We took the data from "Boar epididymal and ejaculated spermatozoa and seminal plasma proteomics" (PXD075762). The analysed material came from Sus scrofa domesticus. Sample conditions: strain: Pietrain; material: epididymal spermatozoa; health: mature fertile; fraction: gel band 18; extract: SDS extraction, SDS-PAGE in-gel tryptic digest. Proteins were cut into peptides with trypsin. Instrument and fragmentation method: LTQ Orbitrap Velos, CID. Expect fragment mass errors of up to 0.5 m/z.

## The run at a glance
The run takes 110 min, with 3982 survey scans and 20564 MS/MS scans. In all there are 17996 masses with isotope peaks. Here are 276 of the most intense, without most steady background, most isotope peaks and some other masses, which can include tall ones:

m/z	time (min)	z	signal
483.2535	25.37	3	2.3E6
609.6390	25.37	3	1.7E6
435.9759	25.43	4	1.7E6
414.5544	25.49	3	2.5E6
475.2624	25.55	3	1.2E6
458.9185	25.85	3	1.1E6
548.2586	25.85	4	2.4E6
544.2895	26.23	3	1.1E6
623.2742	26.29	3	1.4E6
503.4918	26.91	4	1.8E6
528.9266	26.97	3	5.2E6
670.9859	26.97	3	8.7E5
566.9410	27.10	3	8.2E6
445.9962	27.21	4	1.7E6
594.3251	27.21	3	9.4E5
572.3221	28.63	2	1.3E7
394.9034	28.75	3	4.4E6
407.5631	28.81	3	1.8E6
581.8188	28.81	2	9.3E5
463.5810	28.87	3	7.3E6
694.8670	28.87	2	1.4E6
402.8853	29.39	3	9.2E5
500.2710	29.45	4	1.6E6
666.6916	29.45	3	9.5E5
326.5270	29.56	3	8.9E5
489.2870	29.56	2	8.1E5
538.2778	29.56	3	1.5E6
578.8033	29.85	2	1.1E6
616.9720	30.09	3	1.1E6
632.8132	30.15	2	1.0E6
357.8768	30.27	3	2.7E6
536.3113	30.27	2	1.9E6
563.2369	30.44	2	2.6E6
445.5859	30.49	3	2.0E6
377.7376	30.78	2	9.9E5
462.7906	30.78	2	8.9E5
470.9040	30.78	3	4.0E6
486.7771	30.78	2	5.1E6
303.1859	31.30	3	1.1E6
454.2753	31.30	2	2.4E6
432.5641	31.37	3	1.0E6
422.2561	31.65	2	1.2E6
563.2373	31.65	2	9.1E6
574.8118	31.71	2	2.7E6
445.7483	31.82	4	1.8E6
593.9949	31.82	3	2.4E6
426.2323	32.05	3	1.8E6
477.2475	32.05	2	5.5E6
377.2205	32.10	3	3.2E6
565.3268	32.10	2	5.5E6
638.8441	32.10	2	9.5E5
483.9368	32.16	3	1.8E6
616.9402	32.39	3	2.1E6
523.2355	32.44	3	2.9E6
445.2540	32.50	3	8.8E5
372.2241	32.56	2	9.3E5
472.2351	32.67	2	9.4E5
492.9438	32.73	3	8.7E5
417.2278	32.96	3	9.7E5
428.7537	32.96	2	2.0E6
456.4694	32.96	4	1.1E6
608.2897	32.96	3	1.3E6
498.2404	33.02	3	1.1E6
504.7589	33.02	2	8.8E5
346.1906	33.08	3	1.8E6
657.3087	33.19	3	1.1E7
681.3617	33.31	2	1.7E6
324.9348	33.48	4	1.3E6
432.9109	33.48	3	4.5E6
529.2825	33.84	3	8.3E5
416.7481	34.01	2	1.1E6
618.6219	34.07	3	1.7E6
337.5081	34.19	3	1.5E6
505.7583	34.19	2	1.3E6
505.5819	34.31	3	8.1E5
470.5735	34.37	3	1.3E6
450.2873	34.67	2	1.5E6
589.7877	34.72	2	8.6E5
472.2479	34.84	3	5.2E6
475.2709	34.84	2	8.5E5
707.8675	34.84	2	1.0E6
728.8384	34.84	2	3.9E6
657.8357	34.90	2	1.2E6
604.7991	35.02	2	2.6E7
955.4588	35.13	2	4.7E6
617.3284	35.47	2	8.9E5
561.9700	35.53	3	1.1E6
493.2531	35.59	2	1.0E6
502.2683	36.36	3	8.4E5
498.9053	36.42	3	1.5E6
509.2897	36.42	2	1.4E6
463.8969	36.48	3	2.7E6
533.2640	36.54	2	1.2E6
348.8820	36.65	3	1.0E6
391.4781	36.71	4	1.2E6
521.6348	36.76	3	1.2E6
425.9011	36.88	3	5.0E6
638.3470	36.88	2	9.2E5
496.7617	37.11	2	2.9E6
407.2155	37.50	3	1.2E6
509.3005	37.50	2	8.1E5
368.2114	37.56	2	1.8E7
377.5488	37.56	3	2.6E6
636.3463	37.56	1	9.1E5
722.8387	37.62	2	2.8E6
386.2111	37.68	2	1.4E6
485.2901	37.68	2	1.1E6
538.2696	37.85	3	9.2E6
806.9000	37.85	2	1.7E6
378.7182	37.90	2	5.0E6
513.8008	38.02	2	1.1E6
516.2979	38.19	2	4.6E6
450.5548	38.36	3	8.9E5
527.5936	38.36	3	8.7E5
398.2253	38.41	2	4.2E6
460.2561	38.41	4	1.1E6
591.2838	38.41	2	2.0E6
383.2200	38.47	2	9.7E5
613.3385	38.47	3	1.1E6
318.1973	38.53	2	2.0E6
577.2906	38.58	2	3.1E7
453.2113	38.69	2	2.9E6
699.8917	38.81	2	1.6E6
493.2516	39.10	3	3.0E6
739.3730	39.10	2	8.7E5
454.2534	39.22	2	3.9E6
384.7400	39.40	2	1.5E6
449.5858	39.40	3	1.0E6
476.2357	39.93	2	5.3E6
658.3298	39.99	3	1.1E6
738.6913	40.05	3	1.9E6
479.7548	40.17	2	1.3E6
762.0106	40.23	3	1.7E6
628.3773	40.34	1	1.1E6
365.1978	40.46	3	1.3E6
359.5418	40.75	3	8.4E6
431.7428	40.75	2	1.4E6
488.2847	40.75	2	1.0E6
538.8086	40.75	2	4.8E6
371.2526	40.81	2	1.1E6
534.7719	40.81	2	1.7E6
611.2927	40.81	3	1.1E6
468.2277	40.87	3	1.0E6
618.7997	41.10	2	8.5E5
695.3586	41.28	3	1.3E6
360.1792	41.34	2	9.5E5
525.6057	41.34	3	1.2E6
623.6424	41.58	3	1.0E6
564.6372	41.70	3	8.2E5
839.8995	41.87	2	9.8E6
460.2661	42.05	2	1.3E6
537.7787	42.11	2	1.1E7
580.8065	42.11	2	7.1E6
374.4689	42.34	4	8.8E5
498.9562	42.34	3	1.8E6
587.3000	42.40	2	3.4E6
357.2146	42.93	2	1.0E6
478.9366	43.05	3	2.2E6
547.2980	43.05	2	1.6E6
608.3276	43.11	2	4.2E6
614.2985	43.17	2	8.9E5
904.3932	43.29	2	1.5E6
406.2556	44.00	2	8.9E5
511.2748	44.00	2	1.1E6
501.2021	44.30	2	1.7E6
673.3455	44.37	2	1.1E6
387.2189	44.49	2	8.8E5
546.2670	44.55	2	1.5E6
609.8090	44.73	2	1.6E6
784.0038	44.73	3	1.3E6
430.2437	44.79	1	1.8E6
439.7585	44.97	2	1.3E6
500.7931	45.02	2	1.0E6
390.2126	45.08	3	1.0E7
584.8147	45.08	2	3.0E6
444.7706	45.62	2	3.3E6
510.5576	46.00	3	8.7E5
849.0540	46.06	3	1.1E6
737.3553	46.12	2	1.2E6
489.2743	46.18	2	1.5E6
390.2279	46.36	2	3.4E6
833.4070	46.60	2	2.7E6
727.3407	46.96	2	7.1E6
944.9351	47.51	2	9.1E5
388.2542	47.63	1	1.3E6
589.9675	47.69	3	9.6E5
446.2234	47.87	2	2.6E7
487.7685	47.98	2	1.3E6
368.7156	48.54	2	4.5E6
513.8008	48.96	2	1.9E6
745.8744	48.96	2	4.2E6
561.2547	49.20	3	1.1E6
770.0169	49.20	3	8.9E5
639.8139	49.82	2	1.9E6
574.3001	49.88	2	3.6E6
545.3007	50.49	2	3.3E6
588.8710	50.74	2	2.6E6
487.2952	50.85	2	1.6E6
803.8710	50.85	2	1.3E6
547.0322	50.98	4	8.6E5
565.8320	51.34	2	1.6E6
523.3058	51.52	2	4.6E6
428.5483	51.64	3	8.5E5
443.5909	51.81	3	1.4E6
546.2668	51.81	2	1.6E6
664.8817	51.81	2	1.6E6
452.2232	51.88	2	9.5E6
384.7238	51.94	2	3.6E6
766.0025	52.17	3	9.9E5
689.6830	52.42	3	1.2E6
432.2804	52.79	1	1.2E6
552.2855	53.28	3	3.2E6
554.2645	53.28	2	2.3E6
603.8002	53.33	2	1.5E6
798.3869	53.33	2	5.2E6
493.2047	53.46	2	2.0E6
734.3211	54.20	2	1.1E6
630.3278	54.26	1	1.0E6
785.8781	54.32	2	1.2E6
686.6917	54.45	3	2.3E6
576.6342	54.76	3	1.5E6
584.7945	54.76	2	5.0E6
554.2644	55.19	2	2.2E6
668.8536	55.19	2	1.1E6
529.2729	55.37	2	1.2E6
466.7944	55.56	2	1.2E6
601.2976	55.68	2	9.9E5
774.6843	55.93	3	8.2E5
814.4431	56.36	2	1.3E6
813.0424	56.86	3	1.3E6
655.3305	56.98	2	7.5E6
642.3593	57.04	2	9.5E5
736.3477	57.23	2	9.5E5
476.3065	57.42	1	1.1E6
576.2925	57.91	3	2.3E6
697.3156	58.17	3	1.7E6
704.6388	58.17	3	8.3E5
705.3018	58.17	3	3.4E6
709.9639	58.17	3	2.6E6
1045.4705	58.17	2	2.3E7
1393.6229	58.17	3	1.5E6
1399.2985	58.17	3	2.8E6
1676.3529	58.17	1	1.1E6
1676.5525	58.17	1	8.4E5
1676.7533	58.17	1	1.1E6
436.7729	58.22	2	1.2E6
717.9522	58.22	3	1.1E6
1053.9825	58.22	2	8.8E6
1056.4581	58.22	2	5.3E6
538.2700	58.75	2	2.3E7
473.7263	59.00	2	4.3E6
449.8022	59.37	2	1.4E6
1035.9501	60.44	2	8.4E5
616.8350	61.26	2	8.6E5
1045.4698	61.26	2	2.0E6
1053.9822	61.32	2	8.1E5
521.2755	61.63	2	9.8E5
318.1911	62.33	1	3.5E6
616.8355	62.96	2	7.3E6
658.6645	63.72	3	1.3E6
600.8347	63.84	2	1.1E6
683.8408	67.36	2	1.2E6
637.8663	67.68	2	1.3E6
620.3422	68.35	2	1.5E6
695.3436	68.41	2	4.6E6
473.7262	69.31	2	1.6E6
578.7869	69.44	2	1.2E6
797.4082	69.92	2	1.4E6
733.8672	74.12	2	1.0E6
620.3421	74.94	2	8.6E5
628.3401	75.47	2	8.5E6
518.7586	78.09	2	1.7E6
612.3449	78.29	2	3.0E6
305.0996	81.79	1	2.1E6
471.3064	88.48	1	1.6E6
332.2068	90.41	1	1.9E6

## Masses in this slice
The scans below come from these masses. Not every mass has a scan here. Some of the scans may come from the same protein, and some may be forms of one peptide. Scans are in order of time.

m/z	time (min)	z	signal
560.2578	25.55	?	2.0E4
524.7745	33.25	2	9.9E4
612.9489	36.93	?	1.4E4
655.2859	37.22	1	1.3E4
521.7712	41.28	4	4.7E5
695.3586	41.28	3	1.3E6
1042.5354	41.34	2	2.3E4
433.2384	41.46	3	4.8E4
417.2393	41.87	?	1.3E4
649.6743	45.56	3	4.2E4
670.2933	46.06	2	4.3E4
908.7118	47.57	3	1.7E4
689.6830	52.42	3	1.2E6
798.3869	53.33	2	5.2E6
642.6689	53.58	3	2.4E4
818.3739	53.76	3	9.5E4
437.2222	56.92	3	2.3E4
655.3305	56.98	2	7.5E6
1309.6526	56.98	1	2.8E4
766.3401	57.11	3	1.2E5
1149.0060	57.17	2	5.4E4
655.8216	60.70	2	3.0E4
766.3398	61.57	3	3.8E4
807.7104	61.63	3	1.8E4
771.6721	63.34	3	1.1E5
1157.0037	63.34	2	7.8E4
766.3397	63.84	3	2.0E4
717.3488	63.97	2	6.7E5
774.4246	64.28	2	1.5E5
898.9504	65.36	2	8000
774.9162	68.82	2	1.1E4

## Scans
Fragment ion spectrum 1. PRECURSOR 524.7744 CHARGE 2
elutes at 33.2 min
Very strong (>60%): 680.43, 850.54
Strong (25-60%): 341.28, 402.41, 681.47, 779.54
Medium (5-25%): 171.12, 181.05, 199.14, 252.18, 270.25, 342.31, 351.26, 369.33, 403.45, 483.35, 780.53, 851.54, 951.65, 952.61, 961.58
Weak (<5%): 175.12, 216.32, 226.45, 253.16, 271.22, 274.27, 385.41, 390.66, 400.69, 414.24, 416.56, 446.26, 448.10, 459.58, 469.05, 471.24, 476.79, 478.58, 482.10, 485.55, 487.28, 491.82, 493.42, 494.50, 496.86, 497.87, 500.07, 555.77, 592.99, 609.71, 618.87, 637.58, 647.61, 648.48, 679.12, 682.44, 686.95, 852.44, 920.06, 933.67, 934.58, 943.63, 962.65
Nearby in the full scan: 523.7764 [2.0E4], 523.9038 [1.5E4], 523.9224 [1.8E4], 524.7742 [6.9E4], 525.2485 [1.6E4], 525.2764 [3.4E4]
Top candidate: PTAVYDNLR
Confidence: almost certain, 99%
From: Lysozyme like 4 (LYZL4, A0A8D1GZ77)
Assignments:
171.12  a2
175.12  y1
181.05  b2-H2O
199.14  b2
252.18  b3-H2O
270.25  b3
351.26  b4-H2O
369.33  b4
385.41  y3-NH3
402.41  y3
403.45  y3 isotope
680.43  y5
681.47  y5 isotope
779.54  y6
780.53  y6 isotope
850.54  y7
851.54  y7 isotope
951.65  y8
952.61  y8 isotope

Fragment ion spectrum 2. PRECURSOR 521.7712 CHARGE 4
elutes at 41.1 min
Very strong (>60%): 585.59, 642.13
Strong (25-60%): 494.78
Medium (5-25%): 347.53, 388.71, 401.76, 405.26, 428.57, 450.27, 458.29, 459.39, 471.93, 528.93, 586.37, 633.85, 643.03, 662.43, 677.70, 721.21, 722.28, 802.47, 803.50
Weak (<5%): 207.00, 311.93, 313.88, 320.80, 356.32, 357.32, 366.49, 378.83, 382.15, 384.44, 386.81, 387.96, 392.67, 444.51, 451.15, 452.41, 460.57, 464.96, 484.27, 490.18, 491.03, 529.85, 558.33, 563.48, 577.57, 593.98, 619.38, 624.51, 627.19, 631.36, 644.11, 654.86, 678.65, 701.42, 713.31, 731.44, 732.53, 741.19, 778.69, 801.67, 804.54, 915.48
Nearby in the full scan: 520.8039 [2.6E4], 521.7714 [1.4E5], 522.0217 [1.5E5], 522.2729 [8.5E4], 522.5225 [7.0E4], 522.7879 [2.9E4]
Top candidate: C[Carbamidomethyl]HVSC[Carbamidomethyl]SALLNPNLKETIK
Confidence: almost certain, 99%
From: Lysozyme like 4 (LYZL4, A0A8D1GZ77)
Assignments:
401.76  b7 2+
428.57  y11 3+
458.29  b8 2+
471.93  y8 2+
484.27  b4
490.18  y4
528.93  y9 2+
585.59  y10 2+
642.13  y11 2+
677.70  y12 2+ or b12 2+
802.47  b7
915.48  b8

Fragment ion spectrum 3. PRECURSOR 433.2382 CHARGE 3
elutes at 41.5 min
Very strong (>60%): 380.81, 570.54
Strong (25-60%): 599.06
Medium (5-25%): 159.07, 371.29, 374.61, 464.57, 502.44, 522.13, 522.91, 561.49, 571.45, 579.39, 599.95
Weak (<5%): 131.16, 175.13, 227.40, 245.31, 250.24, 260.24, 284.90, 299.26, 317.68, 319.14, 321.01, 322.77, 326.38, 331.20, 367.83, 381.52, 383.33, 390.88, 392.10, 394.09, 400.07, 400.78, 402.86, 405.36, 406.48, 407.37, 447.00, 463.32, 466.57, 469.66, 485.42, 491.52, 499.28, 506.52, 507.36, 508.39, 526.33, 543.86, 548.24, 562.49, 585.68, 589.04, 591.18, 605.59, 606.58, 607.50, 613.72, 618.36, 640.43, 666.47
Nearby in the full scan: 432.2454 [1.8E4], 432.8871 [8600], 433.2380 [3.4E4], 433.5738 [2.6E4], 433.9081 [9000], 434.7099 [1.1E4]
Top candidate: unassigned

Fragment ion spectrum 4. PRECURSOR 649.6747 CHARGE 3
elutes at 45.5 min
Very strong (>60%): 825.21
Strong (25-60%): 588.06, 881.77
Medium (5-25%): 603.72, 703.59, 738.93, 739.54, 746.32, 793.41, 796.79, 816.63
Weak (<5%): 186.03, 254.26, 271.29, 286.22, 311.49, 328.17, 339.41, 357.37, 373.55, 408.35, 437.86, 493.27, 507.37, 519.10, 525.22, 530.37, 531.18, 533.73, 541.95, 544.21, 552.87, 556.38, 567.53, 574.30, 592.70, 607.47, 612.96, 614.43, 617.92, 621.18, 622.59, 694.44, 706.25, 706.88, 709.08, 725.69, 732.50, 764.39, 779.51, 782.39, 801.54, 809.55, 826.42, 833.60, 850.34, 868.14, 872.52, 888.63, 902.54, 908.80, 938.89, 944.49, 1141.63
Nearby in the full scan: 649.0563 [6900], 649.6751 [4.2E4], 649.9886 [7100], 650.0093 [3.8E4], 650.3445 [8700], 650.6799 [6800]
Top candidate: ANIGDAQAM[Oxidation]GQKPITFLR
Confidence: almost certain, 99%
From: Alanine aminotransferase 1 (PPP1R16A, A0A287BMB4)
Assignments:
186.03  b2
525.22  b6-NH3
588.06  y16 3+
703.59  y12 2+
738.93  y13 2+
746.32  y6
796.79  y14 2+
825.21  y15 2+
881.77  y16 2+

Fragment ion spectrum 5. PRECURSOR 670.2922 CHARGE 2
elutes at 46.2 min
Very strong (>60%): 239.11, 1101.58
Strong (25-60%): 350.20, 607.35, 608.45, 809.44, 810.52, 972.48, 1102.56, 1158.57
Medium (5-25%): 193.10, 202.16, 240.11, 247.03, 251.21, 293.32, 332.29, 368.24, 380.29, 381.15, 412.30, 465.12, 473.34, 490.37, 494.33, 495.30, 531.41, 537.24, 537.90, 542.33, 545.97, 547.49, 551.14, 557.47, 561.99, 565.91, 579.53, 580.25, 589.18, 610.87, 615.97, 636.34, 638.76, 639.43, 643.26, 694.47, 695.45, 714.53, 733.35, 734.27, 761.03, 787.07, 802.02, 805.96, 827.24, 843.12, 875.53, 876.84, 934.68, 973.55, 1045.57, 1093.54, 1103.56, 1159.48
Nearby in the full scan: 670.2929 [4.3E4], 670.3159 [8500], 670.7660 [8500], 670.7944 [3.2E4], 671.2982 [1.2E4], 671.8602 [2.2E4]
Top candidate: LHEGGLSDYEGY
Confidence: almost certain, 99%
From: Lysozyme like 4 (LYZL4, A0A8D1GZ77)
Assignments:
239.11  y2
251.21  b2
350.20  y3-H2O
368.24  y3
380.29  b3
494.33  b5
531.41  y4
607.35  b6
608.45  b6 isotope
694.47  b7
695.45  b7 isotope
733.35  y6
809.44  b8
810.52  b8 isotope
972.48  b9
973.55  b9 isotope
1101.58  b10
1102.56  b10 isotope
1158.57  b11
1159.48  b11 isotope

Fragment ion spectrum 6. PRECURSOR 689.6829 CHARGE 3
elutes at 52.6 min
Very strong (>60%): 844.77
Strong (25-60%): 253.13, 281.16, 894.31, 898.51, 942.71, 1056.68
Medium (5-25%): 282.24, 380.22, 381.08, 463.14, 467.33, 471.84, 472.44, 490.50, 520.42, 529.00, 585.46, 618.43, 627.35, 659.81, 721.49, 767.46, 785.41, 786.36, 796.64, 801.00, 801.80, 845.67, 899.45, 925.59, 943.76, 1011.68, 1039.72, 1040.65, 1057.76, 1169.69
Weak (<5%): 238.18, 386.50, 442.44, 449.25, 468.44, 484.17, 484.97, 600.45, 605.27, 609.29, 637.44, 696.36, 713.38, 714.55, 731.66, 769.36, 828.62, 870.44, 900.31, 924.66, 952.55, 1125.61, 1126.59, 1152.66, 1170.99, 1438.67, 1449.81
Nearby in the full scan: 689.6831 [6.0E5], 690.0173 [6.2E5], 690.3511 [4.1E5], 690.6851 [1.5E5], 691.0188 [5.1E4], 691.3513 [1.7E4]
Against scan 2, this peptide measures about 17.03 Da lighter. The peaks in common include that scan's y4, y8 2+, y9 2+ and y10 2+. Shifted by that mass: that scan's b4 to 467.33, b7 to 785.41, b8 to 898.51.
Top candidate: C[Pyro-carbamidomethyl]HVSC[Carbamidomethyl]SALLNPNLKETIK
Confidence: more likely than not, 75%
From: Lysozyme like 4 (LYZL4, A0A8D1GZ77), if the peptide is right
Assignments:
253.13  a2
281.16  b2
380.22  b3
449.25  b4-H2O
467.33  b4
468.44  b4 isotope
471.84  y8 2+
472.44  y4-H2O
490.50  y4
529.00  y9 2+
585.46  y10 2+
600.45  y5-H2O
609.29  b5-H2O
618.43  y5
627.35  b5
696.36  b6-H2O
731.66  y6
767.46  b7-H2O
785.41  b7
786.36  b7 isotope
801.00  y14 2+
828.62  y7-NH3
844.77  y15 2+
845.67  y7
870.44  a8
894.31  y16 2+
898.51  b8
899.45  b8 isotope
924.66  y8-H2O
925.59  y8-NH3
942.71  y8
943.76  y8 isotope
1011.68  b9
1039.72  y9-NH3
1056.68  y9
1057.76  y9 isotope
1125.61  b10
1169.69  y10
1449.81  b13

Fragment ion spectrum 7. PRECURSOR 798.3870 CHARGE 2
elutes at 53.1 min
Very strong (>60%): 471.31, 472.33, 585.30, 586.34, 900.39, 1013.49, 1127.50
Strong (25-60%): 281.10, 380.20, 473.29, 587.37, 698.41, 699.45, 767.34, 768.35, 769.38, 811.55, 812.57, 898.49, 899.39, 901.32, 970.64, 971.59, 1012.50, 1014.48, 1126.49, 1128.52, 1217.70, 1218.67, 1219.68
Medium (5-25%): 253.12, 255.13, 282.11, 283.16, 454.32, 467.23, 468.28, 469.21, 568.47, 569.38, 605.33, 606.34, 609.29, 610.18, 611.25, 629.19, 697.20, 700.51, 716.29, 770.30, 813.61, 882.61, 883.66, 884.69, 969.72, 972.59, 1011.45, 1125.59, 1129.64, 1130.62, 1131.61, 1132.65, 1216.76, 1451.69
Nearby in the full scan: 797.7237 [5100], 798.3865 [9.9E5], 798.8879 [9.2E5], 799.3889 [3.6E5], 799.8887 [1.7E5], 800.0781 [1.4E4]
Top candidate: C[Pyro-carbamidomethyl]HVSC[Carbamidomethyl]SALLNPNLK
Confidence: more likely than not, 75%
From: Lysozyme like 4 (LYZL4, A0A8D1GZ77), if the peptide is right
Assignments:
253.12  a2
281.10  b2
380.20  b3
454.32  y4-NH3
467.23  b4
471.31  y4
585.30  y5
609.29  b5-H2O
610.18  b5-NH3
697.20  b6-NH3
698.41  y6
767.34  b7-H2O
811.55  y7
882.61  y8
898.49  b8
969.72  y9
1011.45  b9
1125.59  b10
1129.64  y10
1130.62  y10 isotope
1216.76  y11

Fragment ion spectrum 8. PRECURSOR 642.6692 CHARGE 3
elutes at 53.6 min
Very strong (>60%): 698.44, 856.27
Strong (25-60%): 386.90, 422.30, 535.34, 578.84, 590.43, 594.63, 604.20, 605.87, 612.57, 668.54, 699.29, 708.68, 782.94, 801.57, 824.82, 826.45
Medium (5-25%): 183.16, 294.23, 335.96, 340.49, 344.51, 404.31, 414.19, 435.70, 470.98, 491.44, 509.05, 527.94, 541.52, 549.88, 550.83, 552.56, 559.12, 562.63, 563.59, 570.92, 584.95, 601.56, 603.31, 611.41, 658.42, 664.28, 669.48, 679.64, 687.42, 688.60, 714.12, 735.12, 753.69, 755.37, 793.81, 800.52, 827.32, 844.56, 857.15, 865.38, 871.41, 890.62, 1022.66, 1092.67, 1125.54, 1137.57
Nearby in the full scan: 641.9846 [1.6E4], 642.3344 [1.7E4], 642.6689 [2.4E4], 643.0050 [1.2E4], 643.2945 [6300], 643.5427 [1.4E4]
Top candidate: KQFGEPLANNQYLQFK via the M+1 peak
Confidence: almost certain, 98%
From: Isobutyryl-CoA dehydrogenase, mitochondrial (ACAD8, A0A8D1AWR9)
Assignments:
294.23  y2
344.51  b6 2+
404.31  b3
422.30  y3
470.98  y7 2+
527.94  y8 2+
535.34  y4
541.52  b10-H2O 2+
590.43  b5
668.54  y11 2+
687.42  b6
698.44  y5
699.29  y5 isotope
800.52  b7
826.45  y6
827.32  y6 isotope
1125.54  y9

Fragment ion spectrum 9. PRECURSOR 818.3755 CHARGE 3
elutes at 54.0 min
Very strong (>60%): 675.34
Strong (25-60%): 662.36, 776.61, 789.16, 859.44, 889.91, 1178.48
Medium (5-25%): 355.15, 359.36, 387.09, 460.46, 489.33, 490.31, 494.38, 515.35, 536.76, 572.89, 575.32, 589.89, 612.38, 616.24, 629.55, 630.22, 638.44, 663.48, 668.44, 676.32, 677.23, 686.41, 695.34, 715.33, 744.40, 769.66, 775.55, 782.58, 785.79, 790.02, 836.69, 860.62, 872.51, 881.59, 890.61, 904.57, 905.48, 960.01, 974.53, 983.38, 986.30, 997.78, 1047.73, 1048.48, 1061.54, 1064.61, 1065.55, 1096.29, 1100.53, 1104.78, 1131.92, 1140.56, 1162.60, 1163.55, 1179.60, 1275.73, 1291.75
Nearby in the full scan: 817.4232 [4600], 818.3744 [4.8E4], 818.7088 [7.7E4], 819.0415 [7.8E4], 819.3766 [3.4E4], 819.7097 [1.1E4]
Top candidate: RGM[Oxidation]GAWPSW[Oxidation]TLNC[Carbamidomethyl]QNSDTLAR
Confidence: more likely than not, 65%
Could also be: RGM[Oxidation]GAWP[Oxidation]SWTLNC[Carbamidomethyl]QNSDTLAR, less likely, 5%
The peaks do not settle the modification site.
From: Lysozyme like 4 (LYZL4, A0A8D1GZ77), if the peptide is right
Assignments under the best match:
359.36  y3
460.46  y4
489.33  b5
572.89  b10-H2O 2+
575.32  y5
589.89  y10 2+
629.55  b11-H2O 2+
638.44  b11 2+
662.36  y6
663.48  y6 isotope
675.34  b6
676.32  b6 isotope
686.41  b12-H2O 2+
695.34  b12 2+
775.55  b13 2+
776.61  y7
789.16  y13-H2O 2+
859.44  b8
860.62  b8 isotope
889.91  y15 2+
904.57  y8
905.48  y8 isotope
983.38  y16 2+
1061.54  b9
1064.61  y9
1104.78  b19 2+
1162.60  b10
1163.55  b10 isotope
1178.48  y10
1179.60  y10 isotope
1275.73  b11
1291.75  y11

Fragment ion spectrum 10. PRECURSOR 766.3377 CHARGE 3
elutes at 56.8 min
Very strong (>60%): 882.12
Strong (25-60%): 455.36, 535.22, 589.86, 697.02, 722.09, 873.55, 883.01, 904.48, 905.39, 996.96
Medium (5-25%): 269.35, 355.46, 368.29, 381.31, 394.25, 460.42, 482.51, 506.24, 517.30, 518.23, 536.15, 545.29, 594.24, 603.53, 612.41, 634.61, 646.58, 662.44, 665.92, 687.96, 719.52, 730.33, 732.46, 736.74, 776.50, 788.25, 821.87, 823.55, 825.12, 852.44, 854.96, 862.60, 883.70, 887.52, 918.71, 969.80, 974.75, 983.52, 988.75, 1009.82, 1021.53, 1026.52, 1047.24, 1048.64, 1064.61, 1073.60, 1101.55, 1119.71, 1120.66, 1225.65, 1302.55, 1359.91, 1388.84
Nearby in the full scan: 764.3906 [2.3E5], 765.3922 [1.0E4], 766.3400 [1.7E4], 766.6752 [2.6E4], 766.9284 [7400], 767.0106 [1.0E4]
Top candidate: GM[Oxidation]GAW[Oxidation]PSWTLNC[Carbamidomethyl]QNSDTLAR
Confidence: more likely than not, 65%
From: Lysozyme like 4 (LYZL4, A0A8D1GZ77), if the peptide is right
Assignments:
460.42  y4
517.30  b5-H2O
535.22  b5
589.86  y10 2+
646.58  y11 2+
662.44  y6
697.02  y12 2+
776.50  y7
882.12  y15 2+
887.52  y8-NH3 or b8-H2O
904.48  y8
905.39  b8
1026.52  b18 2+
1047.24  y18 2+
1064.61  y9
1101.55  b10-H2O
1119.71  b10
1120.66  y19 2+

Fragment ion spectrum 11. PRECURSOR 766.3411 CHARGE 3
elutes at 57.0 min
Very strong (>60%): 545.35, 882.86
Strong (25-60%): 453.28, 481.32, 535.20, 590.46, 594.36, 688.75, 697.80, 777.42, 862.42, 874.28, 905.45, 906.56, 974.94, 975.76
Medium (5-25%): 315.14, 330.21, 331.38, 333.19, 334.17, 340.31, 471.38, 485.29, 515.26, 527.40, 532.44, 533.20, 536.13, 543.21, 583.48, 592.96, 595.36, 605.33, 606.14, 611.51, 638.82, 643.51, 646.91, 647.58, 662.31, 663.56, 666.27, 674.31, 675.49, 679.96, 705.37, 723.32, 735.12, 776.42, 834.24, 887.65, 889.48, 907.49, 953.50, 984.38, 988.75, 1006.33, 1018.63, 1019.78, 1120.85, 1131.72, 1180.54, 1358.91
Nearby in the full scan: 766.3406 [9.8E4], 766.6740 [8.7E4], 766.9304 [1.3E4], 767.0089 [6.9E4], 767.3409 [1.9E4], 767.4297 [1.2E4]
Top candidate: GM[Oxidation]GAW[Oxidation]PSWTLNC[Carbamidomethyl]QNSDTLAR
Confidence: less likely, 25%
Could also be: GM[Oxidation]GAWPSW[Oxidation]TLNC[Carbamidomethyl]QNSDTLAR, less likely, 5%
The peaks do not settle the modification site.
From: Lysozyme like 4 (LYZL4, A0A8D1GZ77), if the peptide is right
Assignments under the best match:
315.14  b4-H2O
333.19  b4
535.20  b5
662.31  y6
776.42  y7
905.45  b8
1006.33  b9
1018.63  y17 2+
1120.85  y19 2+

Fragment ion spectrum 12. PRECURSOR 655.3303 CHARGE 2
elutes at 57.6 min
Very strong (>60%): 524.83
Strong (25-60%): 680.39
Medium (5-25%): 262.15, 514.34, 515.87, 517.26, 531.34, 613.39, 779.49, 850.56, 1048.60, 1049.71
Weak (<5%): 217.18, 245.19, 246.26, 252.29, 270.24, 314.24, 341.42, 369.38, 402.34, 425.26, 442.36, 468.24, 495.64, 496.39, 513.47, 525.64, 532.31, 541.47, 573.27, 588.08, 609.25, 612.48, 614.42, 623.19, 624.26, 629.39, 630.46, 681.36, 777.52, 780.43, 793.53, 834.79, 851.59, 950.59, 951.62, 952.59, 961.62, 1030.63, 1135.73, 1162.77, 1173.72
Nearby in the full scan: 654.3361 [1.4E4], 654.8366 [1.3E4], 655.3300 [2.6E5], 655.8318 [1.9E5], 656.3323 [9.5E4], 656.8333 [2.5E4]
Relative to scan 1, the neutral mass is about 261.11 Da heavier. Shared peaks include that scan's y3, y5, y6, y7 and y8. Shifted by that mass: that scan's b3 to 531.34 (b5 here).
Top candidate: FNPTAVYDNLR
Confidence: almost certain, 99%
From: Lysozyme like 4 (LYZL4, A0A8D1GZ77)
Assignments:
245.19  b2-NH3
262.15  b2
402.34  y3
513.47  b5-H2O
514.34  b5-NH3
515.87  y9-H2O 2+
517.26  y4
524.83  y9 2+
531.34  b5
613.39  b6-NH3
614.42  b6-NH3 isotope
680.39  y5
681.36  y5 isotope
779.49  y6
780.43  y6 isotope
793.53  b7
850.56  y7
851.59  y7 isotope
951.62  y8
952.59  y8 isotope
1030.63  y9-H2O
1048.60  y9
1049.71  y9 isotope

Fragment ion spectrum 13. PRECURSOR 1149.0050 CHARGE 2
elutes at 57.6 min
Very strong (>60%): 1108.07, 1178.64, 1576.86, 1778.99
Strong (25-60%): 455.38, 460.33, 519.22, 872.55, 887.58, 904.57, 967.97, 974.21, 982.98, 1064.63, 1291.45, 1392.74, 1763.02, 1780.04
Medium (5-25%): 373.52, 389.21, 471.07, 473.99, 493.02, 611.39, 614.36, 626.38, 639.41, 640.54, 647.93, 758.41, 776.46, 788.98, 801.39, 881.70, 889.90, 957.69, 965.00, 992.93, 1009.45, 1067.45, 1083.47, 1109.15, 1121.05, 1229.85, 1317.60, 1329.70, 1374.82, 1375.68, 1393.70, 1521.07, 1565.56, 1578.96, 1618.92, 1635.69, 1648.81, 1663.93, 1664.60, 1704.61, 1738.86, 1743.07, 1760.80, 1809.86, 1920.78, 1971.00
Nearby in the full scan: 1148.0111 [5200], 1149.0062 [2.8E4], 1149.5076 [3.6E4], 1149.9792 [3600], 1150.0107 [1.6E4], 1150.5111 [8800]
Top candidate: GM[Oxidation]GAWP[Oxidation]SWTLNC[Carbamidomethyl]QNSDTLAR
Confidence: about even, 40%
Could also be: GM[Oxidation]GAWPSW[Oxidation]TLNC[Carbamidomethyl]QNSDTLAR, less likely, 30%
The peaks do not settle the modification site.
From: Lysozyme like 4 (LYZL4, A0A8D1GZ77), if the peptide is right
Assignments under the best match:
460.33  y4
519.22  b5
614.36  b6-H2O
758.41  y7-H2O
776.46  y7
887.58  b8-H2O or y8-NH3
904.57  y8
974.21  y16-H2O 2+
982.98  y16 2+
1064.63  y9
1178.64  y10
1291.45  y11
1374.82  y12-H2O
1392.74  y12
1578.96  y13
1635.69  b14
1648.81  y14-NH3
1760.80  y15-H2O
1778.99  y15
1780.04  y15 isotope
1809.86  a16
1920.78  b17-H2O

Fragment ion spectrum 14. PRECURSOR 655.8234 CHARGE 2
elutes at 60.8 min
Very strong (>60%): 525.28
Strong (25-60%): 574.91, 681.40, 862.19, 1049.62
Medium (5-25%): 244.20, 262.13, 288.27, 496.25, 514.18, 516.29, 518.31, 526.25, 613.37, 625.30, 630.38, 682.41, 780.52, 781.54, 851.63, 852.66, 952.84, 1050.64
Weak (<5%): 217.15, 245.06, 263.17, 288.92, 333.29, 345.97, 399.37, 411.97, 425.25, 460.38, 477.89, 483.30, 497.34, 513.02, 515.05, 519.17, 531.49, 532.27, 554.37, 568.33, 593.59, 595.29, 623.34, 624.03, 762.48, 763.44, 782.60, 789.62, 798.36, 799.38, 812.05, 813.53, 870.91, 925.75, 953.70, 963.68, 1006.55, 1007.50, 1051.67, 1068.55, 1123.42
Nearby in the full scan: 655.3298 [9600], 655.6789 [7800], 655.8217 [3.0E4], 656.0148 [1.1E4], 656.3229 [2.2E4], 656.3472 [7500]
Top candidate: FNPTAVYDN[Deamidated]LR
Confidence: almost certain, 98%
From: Lysozyme like 4 (LYZL4, A0A8D1GZ77)
Assignments:
244.20  b2-H2O
262.13  b2
288.27  y2
460.38  b4
516.29  y9-H2O 2+
518.31  y4
519.17  y4 isotope
525.28  y9 2+
613.37  b6-NH3
630.38  b6
681.40  y5
682.41  y5 isotope
762.48  y6-H2O
780.52  y6
781.54  y6 isotope
851.63  y7
852.66  y7 isotope
1006.55  b9-NH3
1049.62  y9
1050.64  y9 isotope

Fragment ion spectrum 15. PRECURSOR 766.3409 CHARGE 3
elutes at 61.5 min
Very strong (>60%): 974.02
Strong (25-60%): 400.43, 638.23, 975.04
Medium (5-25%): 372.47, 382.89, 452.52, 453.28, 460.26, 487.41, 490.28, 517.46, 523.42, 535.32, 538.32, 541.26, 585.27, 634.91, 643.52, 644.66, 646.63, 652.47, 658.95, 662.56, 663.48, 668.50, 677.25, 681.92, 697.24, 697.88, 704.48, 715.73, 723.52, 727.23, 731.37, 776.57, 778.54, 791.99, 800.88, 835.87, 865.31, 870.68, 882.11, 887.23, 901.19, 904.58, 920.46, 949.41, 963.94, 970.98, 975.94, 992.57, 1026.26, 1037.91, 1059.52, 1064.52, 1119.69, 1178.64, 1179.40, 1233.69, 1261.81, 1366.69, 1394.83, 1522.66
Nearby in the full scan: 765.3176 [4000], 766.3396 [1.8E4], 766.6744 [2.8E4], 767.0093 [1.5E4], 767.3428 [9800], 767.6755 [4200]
Top candidate: GM[Dioxidation]GAWPSWTLNC[Carbamidomethyl]QNSDTLAR
Confidence: more likely than not, 70%
Could also be: GMGAW[Dioxidation]PSWTLNC[Carbamidomethyl]QNSDTLAR, less likely, 15%
The peaks do not settle the modification site.
From: Lysozyme like 4 (LYZL4, A0A8D1GZ77)
Assignments under the best match:
460.26  y4
535.32  b5
646.63  y11 2+
662.56  y6
697.24  y12 2+ or b12 2+
776.57  y7
882.11  y15 2+
904.58  y8
1064.52  y9
1119.69  b10
1178.64  y10
1233.69  b11

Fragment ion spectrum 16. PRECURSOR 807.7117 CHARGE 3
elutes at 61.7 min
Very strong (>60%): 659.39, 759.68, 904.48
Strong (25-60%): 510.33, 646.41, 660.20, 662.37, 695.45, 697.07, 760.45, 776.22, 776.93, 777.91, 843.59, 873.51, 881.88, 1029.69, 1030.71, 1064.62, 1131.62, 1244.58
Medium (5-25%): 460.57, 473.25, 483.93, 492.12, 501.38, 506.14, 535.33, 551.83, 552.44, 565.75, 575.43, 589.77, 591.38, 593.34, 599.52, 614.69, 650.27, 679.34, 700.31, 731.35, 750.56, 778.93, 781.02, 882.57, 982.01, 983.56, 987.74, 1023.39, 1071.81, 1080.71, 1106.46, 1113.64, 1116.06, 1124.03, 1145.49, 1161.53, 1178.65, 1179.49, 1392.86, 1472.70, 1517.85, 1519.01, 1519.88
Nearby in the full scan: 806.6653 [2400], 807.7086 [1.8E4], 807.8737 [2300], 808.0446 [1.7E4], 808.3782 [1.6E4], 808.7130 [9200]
Top candidate: RGMGAWPSWTLNC[Carbamidomethyl]QNSDTLAR
Confidence: almost certain, 99%
From: Lysozyme like 4 (LYZL4, A0A8D1GZ77)
Assignments:
460.57  y4
473.25  b5
565.75  b10 2+
575.43  y5
589.77  y10 2+
646.41  y11 2+
659.39  b6
660.20  b6 isotope
662.37  y6
679.34  b12 2+
697.07  y12 2+
750.56  b13-H2O 2+
759.68  b13 2+
776.22  y7
843.59  b8
881.88  y15 2+
904.48  y8
1029.69  b9
1030.71  b9 isotope
1064.62  y9
1124.03  b20 2+ or y20-H2O 2+
1178.65  y10
1179.49  y10 isotope
1392.86  y12
1517.85  b13

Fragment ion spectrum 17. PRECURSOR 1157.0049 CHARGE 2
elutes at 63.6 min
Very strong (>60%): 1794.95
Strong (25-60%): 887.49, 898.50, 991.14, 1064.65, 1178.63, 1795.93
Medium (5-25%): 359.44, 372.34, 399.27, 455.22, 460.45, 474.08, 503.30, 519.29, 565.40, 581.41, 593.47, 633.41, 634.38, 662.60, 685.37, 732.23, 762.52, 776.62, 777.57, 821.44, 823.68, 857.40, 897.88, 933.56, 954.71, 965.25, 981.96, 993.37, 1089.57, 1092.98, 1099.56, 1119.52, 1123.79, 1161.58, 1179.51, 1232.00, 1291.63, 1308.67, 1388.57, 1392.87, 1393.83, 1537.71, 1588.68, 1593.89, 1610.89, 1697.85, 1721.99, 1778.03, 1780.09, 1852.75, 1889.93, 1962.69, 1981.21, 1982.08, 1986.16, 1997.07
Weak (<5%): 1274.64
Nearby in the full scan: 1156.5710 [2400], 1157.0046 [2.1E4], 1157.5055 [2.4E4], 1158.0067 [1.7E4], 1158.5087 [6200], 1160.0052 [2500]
Relative to scan 16, the neutral mass is about 108.12 Da lighter. The peaks in common include scan 16's y4, y6, y7, y9, y10 and y12.
Top candidate: GM[Oxidation]GAWPSW[Dioxidation]TLNC[Carbamidomethyl]QNSDTLAR
Confidence: highly likely, 85%
From: Lysozyme like 4 (LYZL4, A0A8D1GZ77)
Assignments:
359.44  y3
460.45  y4
519.29  b5
662.60  y6
685.37  b7-H2O
776.62  y7
887.49  y8-NH3
991.14  y16 2+
1064.65  y9
1119.52  y19-H2O 2+
1161.58  y10-NH3
1178.63  y10
1179.51  y10 isotope
1274.64  y11-NH3
1291.63  y11
1392.87  y12
1393.83  y12 isotope
1537.71  b13
1593.89  y13-NH3
1610.89  y13
1697.85  y14
1794.95  y15
1795.93  y15 isotope
1981.21  y16
1982.08  y16 isotope

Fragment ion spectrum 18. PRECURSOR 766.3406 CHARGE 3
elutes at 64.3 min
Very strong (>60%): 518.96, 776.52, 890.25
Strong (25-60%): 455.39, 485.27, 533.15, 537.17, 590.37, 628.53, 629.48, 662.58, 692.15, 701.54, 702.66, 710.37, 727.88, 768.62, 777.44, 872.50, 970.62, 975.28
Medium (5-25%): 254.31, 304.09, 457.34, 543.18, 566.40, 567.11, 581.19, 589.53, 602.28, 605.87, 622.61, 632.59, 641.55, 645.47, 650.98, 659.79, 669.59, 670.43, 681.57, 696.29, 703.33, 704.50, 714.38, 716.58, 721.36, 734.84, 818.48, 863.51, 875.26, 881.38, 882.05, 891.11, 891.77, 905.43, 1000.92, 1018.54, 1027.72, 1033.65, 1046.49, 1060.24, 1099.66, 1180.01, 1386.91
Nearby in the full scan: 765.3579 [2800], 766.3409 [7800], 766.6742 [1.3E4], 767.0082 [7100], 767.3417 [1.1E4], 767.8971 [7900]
Top candidate: GM[Oxidation]GAWPSW[Oxidation]TLNC[Carbamidomethyl]QNSDTLAR
Confidence: less likely, 30%
Could also be: GMGAW[Oxidation]PSW[Oxidation]TLNC[Carbamidomethyl]QNSDTLAR, less likely, 5%
The peaks do not settle the modification site.
From: Lysozyme like 4 (LYZL4, A0A8D1GZ77), if the peptide is right
Assignments under the best match:
533.15  y9 2+
645.47  y6-NH3
662.58  y6
703.33  b7
776.52  y7
777.44  y7 isotope
818.48  b14 2+
890.25  y15 2+
905.43  b8
1018.54  y17 2+

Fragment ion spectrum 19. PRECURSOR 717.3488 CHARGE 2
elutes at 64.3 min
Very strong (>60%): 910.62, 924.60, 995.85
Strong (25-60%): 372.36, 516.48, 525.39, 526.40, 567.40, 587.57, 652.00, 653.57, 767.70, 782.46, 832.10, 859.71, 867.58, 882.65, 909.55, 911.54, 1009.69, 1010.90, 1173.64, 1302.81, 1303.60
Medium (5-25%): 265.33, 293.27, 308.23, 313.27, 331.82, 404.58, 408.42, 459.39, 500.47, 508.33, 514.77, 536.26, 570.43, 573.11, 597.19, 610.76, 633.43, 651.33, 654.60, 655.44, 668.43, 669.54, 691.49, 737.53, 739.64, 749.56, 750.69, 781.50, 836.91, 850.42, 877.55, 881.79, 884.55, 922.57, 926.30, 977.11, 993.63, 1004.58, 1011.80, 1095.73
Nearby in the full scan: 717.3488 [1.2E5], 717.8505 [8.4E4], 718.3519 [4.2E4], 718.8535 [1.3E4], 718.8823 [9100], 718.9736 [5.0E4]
Top candidate: unidentified

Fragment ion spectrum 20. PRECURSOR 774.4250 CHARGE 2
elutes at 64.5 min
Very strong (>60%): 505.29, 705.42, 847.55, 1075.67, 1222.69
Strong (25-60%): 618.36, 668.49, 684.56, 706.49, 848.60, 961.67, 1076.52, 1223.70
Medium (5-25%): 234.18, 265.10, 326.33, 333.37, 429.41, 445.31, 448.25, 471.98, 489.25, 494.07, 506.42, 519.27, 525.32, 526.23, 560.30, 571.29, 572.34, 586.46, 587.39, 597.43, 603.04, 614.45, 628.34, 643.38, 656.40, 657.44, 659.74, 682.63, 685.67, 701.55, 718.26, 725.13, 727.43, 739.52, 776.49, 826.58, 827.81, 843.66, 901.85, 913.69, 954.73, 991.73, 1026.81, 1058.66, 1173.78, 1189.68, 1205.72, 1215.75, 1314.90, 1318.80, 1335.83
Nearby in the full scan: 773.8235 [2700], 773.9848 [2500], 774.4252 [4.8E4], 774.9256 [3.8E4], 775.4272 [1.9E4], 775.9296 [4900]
Top candidate: VLLFNNAASLGDVSK
Confidence: almost certain, 99%
From: Sepiapterin reductase (SPR, A0A480ZCU6)
Assignments:
234.18  y2
326.33  b3
333.37  y3
445.31  a4
448.25  y4
505.29  y5
506.42  y5 isotope
587.39  b5
603.04  y12-H2O 2+
618.36  y6
668.49  y13 2+
701.55  b6
705.42  y7
706.49  y7 isotope
725.13  y14 2+
776.49  y8
826.58  b8-NH3
843.66  b8
847.55  y9
848.60  y9 isotope
961.67  y10
1058.66  y11-NH3
1075.67  y11
1076.52  y11 isotope
1205.72  y12-NH3
1215.75  b12
1222.69  y12
1223.70  y12 isotope
1314.90  b13
1318.80  y13-NH3
1335.83  y13

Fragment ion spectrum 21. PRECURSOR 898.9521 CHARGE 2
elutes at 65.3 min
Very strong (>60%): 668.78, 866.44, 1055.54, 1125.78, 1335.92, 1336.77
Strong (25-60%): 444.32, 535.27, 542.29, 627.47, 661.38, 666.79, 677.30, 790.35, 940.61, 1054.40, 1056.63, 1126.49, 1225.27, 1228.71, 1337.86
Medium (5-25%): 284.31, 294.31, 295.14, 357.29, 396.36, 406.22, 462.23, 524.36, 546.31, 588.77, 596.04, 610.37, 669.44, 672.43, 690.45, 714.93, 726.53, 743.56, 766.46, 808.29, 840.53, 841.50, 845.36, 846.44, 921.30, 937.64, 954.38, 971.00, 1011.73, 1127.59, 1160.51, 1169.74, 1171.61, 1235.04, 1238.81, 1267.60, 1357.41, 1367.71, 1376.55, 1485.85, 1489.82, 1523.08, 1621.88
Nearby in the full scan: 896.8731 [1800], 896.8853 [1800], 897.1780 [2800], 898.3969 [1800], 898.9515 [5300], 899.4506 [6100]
Top candidate: QFGEPLANNQYLQFK
Confidence: almost certain, 99%
From: Isobutyryl-CoA dehydrogenase, mitochondrial (ACAD8, A0A8D1AWR9)
Assignments:
294.31  y2
444.32  b4-H2O
462.23  b4
535.27  y4
542.29  b5-NH3
668.78  y11 2+
672.43  b6
726.53  b7-NH3
743.56  b7
840.53  b8-NH3
841.50  b8-NH3 isotope
940.61  y7
954.38  b9-NH3
1054.40  y8
1125.78  y9
1238.81  y10
1335.92  y11
1485.85  b13-H2O

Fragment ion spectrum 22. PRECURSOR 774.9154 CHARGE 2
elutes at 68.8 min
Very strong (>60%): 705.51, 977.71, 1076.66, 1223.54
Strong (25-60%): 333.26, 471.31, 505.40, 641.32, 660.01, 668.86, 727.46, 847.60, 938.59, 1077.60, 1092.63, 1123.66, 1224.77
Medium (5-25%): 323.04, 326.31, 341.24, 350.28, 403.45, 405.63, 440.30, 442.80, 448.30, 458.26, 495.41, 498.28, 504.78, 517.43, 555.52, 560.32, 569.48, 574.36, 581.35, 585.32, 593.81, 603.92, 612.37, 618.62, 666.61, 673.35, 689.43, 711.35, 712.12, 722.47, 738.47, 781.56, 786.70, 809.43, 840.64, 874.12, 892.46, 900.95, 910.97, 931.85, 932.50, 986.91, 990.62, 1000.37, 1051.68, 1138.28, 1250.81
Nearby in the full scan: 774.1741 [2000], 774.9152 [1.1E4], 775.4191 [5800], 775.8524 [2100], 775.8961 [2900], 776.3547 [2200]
Relative to scan 20, this peptide measures about 0.98 Da heavier. Shared peaks include scan 20's b3, y3, y4, y5, y7, y9 and y13 2+.
Top candidate: VLLFNN[Deamidated]AASLGDVSK
Confidence: more likely than not, 65%
Could also be: VLLFN[Deamidated]NAASLGDVSK, less likely, 30%
The peaks do not settle the modification site.
From: Sepiapterin reductase (SPR, A0A480ZCU6)
Assignments under the best match:
326.31  b3
333.26  y3
448.30  y4
505.40  y5
569.48  b5-H2O
612.37  y12 2+
668.86  y13 2+
705.51  y7
847.60  y9
1076.66  y11
1077.60  y11 isotope
1223.54  y12

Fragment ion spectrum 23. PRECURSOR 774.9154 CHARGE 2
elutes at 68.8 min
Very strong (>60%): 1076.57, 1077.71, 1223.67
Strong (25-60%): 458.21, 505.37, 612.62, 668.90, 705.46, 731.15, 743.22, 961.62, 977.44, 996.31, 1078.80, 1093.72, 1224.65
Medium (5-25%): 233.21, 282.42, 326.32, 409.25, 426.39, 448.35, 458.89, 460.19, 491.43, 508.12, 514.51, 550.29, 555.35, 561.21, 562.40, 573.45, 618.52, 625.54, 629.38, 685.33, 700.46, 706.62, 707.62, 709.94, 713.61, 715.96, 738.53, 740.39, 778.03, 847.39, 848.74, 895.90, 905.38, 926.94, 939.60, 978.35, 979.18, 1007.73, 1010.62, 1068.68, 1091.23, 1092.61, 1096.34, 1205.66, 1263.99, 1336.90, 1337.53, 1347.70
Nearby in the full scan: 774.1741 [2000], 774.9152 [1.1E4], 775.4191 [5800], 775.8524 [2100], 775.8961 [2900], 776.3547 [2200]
Compared with scan 20, this peptide measures about 0.98 Da heavier. Recurring here: that scan's b3, y4, y5, y6, y7, y9, y10 and y13 2+.
Top candidate: VLLFN[Deamidated]NAASLGDVSK
Confidence: highly likely, 90%
Could also be: VLLFNN[Deamidated]AASLGDVSK, less likely, 10%
The peaks do not settle the modification site.
From: Sepiapterin reductase (SPR, A0A480ZCU6)
Assignments under the best match:
326.32  b3
448.35  y4
505.37  y5
612.62  y12 2+
618.52  y6
668.90  y13 2+
685.33  b6-NH3
705.46  y7
706.62  y7 isotope
847.39  y9
961.62  y10
1076.57  y11
1077.71  y11 isotope
1205.66  y12-H2O
1223.67  y12
1224.65  y12 isotope

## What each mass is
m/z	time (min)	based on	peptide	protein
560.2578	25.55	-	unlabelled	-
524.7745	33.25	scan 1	PTAVYDNLR	LYZL4
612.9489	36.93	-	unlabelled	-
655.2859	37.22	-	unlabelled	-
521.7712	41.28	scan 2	C[Carbamidomethyl]HVSC[Carbamidomethyl]SALLNPNLKETIK	LYZL4
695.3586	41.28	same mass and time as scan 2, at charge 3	C[Carbamidomethyl]HVSC[Carbamidomethyl]SALLNPNLKETIK	LYZL4
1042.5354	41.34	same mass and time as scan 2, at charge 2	C[Carbamidomethyl]HVSC[Carbamidomethyl]SALLNPNLKETIK	LYZL4
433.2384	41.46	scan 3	unlabelled	-
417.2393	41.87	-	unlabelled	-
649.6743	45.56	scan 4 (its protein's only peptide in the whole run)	ANIGDAQAM[Oxidation]GQKPITFLR	PPP1R16A (rests on one peptide)
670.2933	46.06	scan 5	LHEGGLSDYEGY	LYZL4
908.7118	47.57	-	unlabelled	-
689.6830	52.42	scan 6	C[Pyro-carbamidomethyl]HVSC[Carbamidomethyl]SALLNPNLKETIK (uncertain)	LYZL4, if the peptide is right
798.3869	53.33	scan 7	C[Pyro-carbamidomethyl]HVSC[Carbamidomethyl]SALLNPNLK (uncertain)	LYZL4, if the peptide is right
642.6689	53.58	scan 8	KQFGEPLANNQYLQFK via the M+1 peak	ACAD8
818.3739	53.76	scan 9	RGM[Oxidation]GAWPSW[Oxidation]TLNC[Carbamidomethyl]QNSDTLAR (uncertain)	LYZL4, if the peptide is right
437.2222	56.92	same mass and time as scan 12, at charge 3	FNPTAVYDNLR	LYZL4
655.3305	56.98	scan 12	FNPTAVYDNLR	LYZL4
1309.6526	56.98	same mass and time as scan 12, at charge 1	FNPTAVYDNLR	LYZL4
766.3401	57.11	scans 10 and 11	GM[Oxidation]GAW[Oxidation]PSWTLNC[Carbamidomethyl]QNSDTLAR (uncertain)	LYZL4, if the peptide is right
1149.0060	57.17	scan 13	GM[Oxidation]GAWP[Oxidation]SWTLNC[Carbamidomethyl]QNSDTLAR (only a guess)	LYZL4, if the peptide is right
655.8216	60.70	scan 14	FNPTAVYDN[Deamidated]LR	LYZL4
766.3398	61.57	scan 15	GM[Dioxidation]GAWPSWTLNC[Carbamidomethyl]QNSDTLAR (site uncertain)	LYZL4
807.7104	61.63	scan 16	RGMGAWPSWTLNC[Carbamidomethyl]QNSDTLAR	LYZL4
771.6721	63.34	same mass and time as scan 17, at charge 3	GM[Oxidation]GAWPSW[Dioxidation]TLNC[Carbamidomethyl]QNSDTLAR	LYZL4
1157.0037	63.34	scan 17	GM[Oxidation]GAWPSW[Dioxidation]TLNC[Carbamidomethyl]QNSDTLAR	LYZL4
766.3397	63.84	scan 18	GM[Oxidation]GAWPSW[Oxidation]TLNC[Carbamidomethyl]QNSDTLAR (only a guess)	LYZL4, if the peptide is right
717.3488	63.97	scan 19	unlabelled	-
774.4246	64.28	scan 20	VLLFNNAASLGDVSK	SPR
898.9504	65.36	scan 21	QFGEPLANNQYLQFK	ACAD8
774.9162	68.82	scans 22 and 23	VLLFN[Deamidated]NAASLGDVSK (site uncertain)	SPR

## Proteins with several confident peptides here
- Scans 1, 2, 5, 12, 14, 15, 16 and 17: 6 peptides of Lysozyme like 4 (LYZL4, A0A8D1GZ77). These scans cover residues 31-42, 57-67, 91-108 and 118-138 of its 145 residues. Scans 6, 7, 9, 10, 11, 13 and 18 may belong here too.
- Scans 8 and 21: 2 peptides of Isobutyryl-CoA dehydrogenase, mitochondrial (ACAD8, A0A8D1AWR9). These scans cover residues 303-318 of its 500 residues.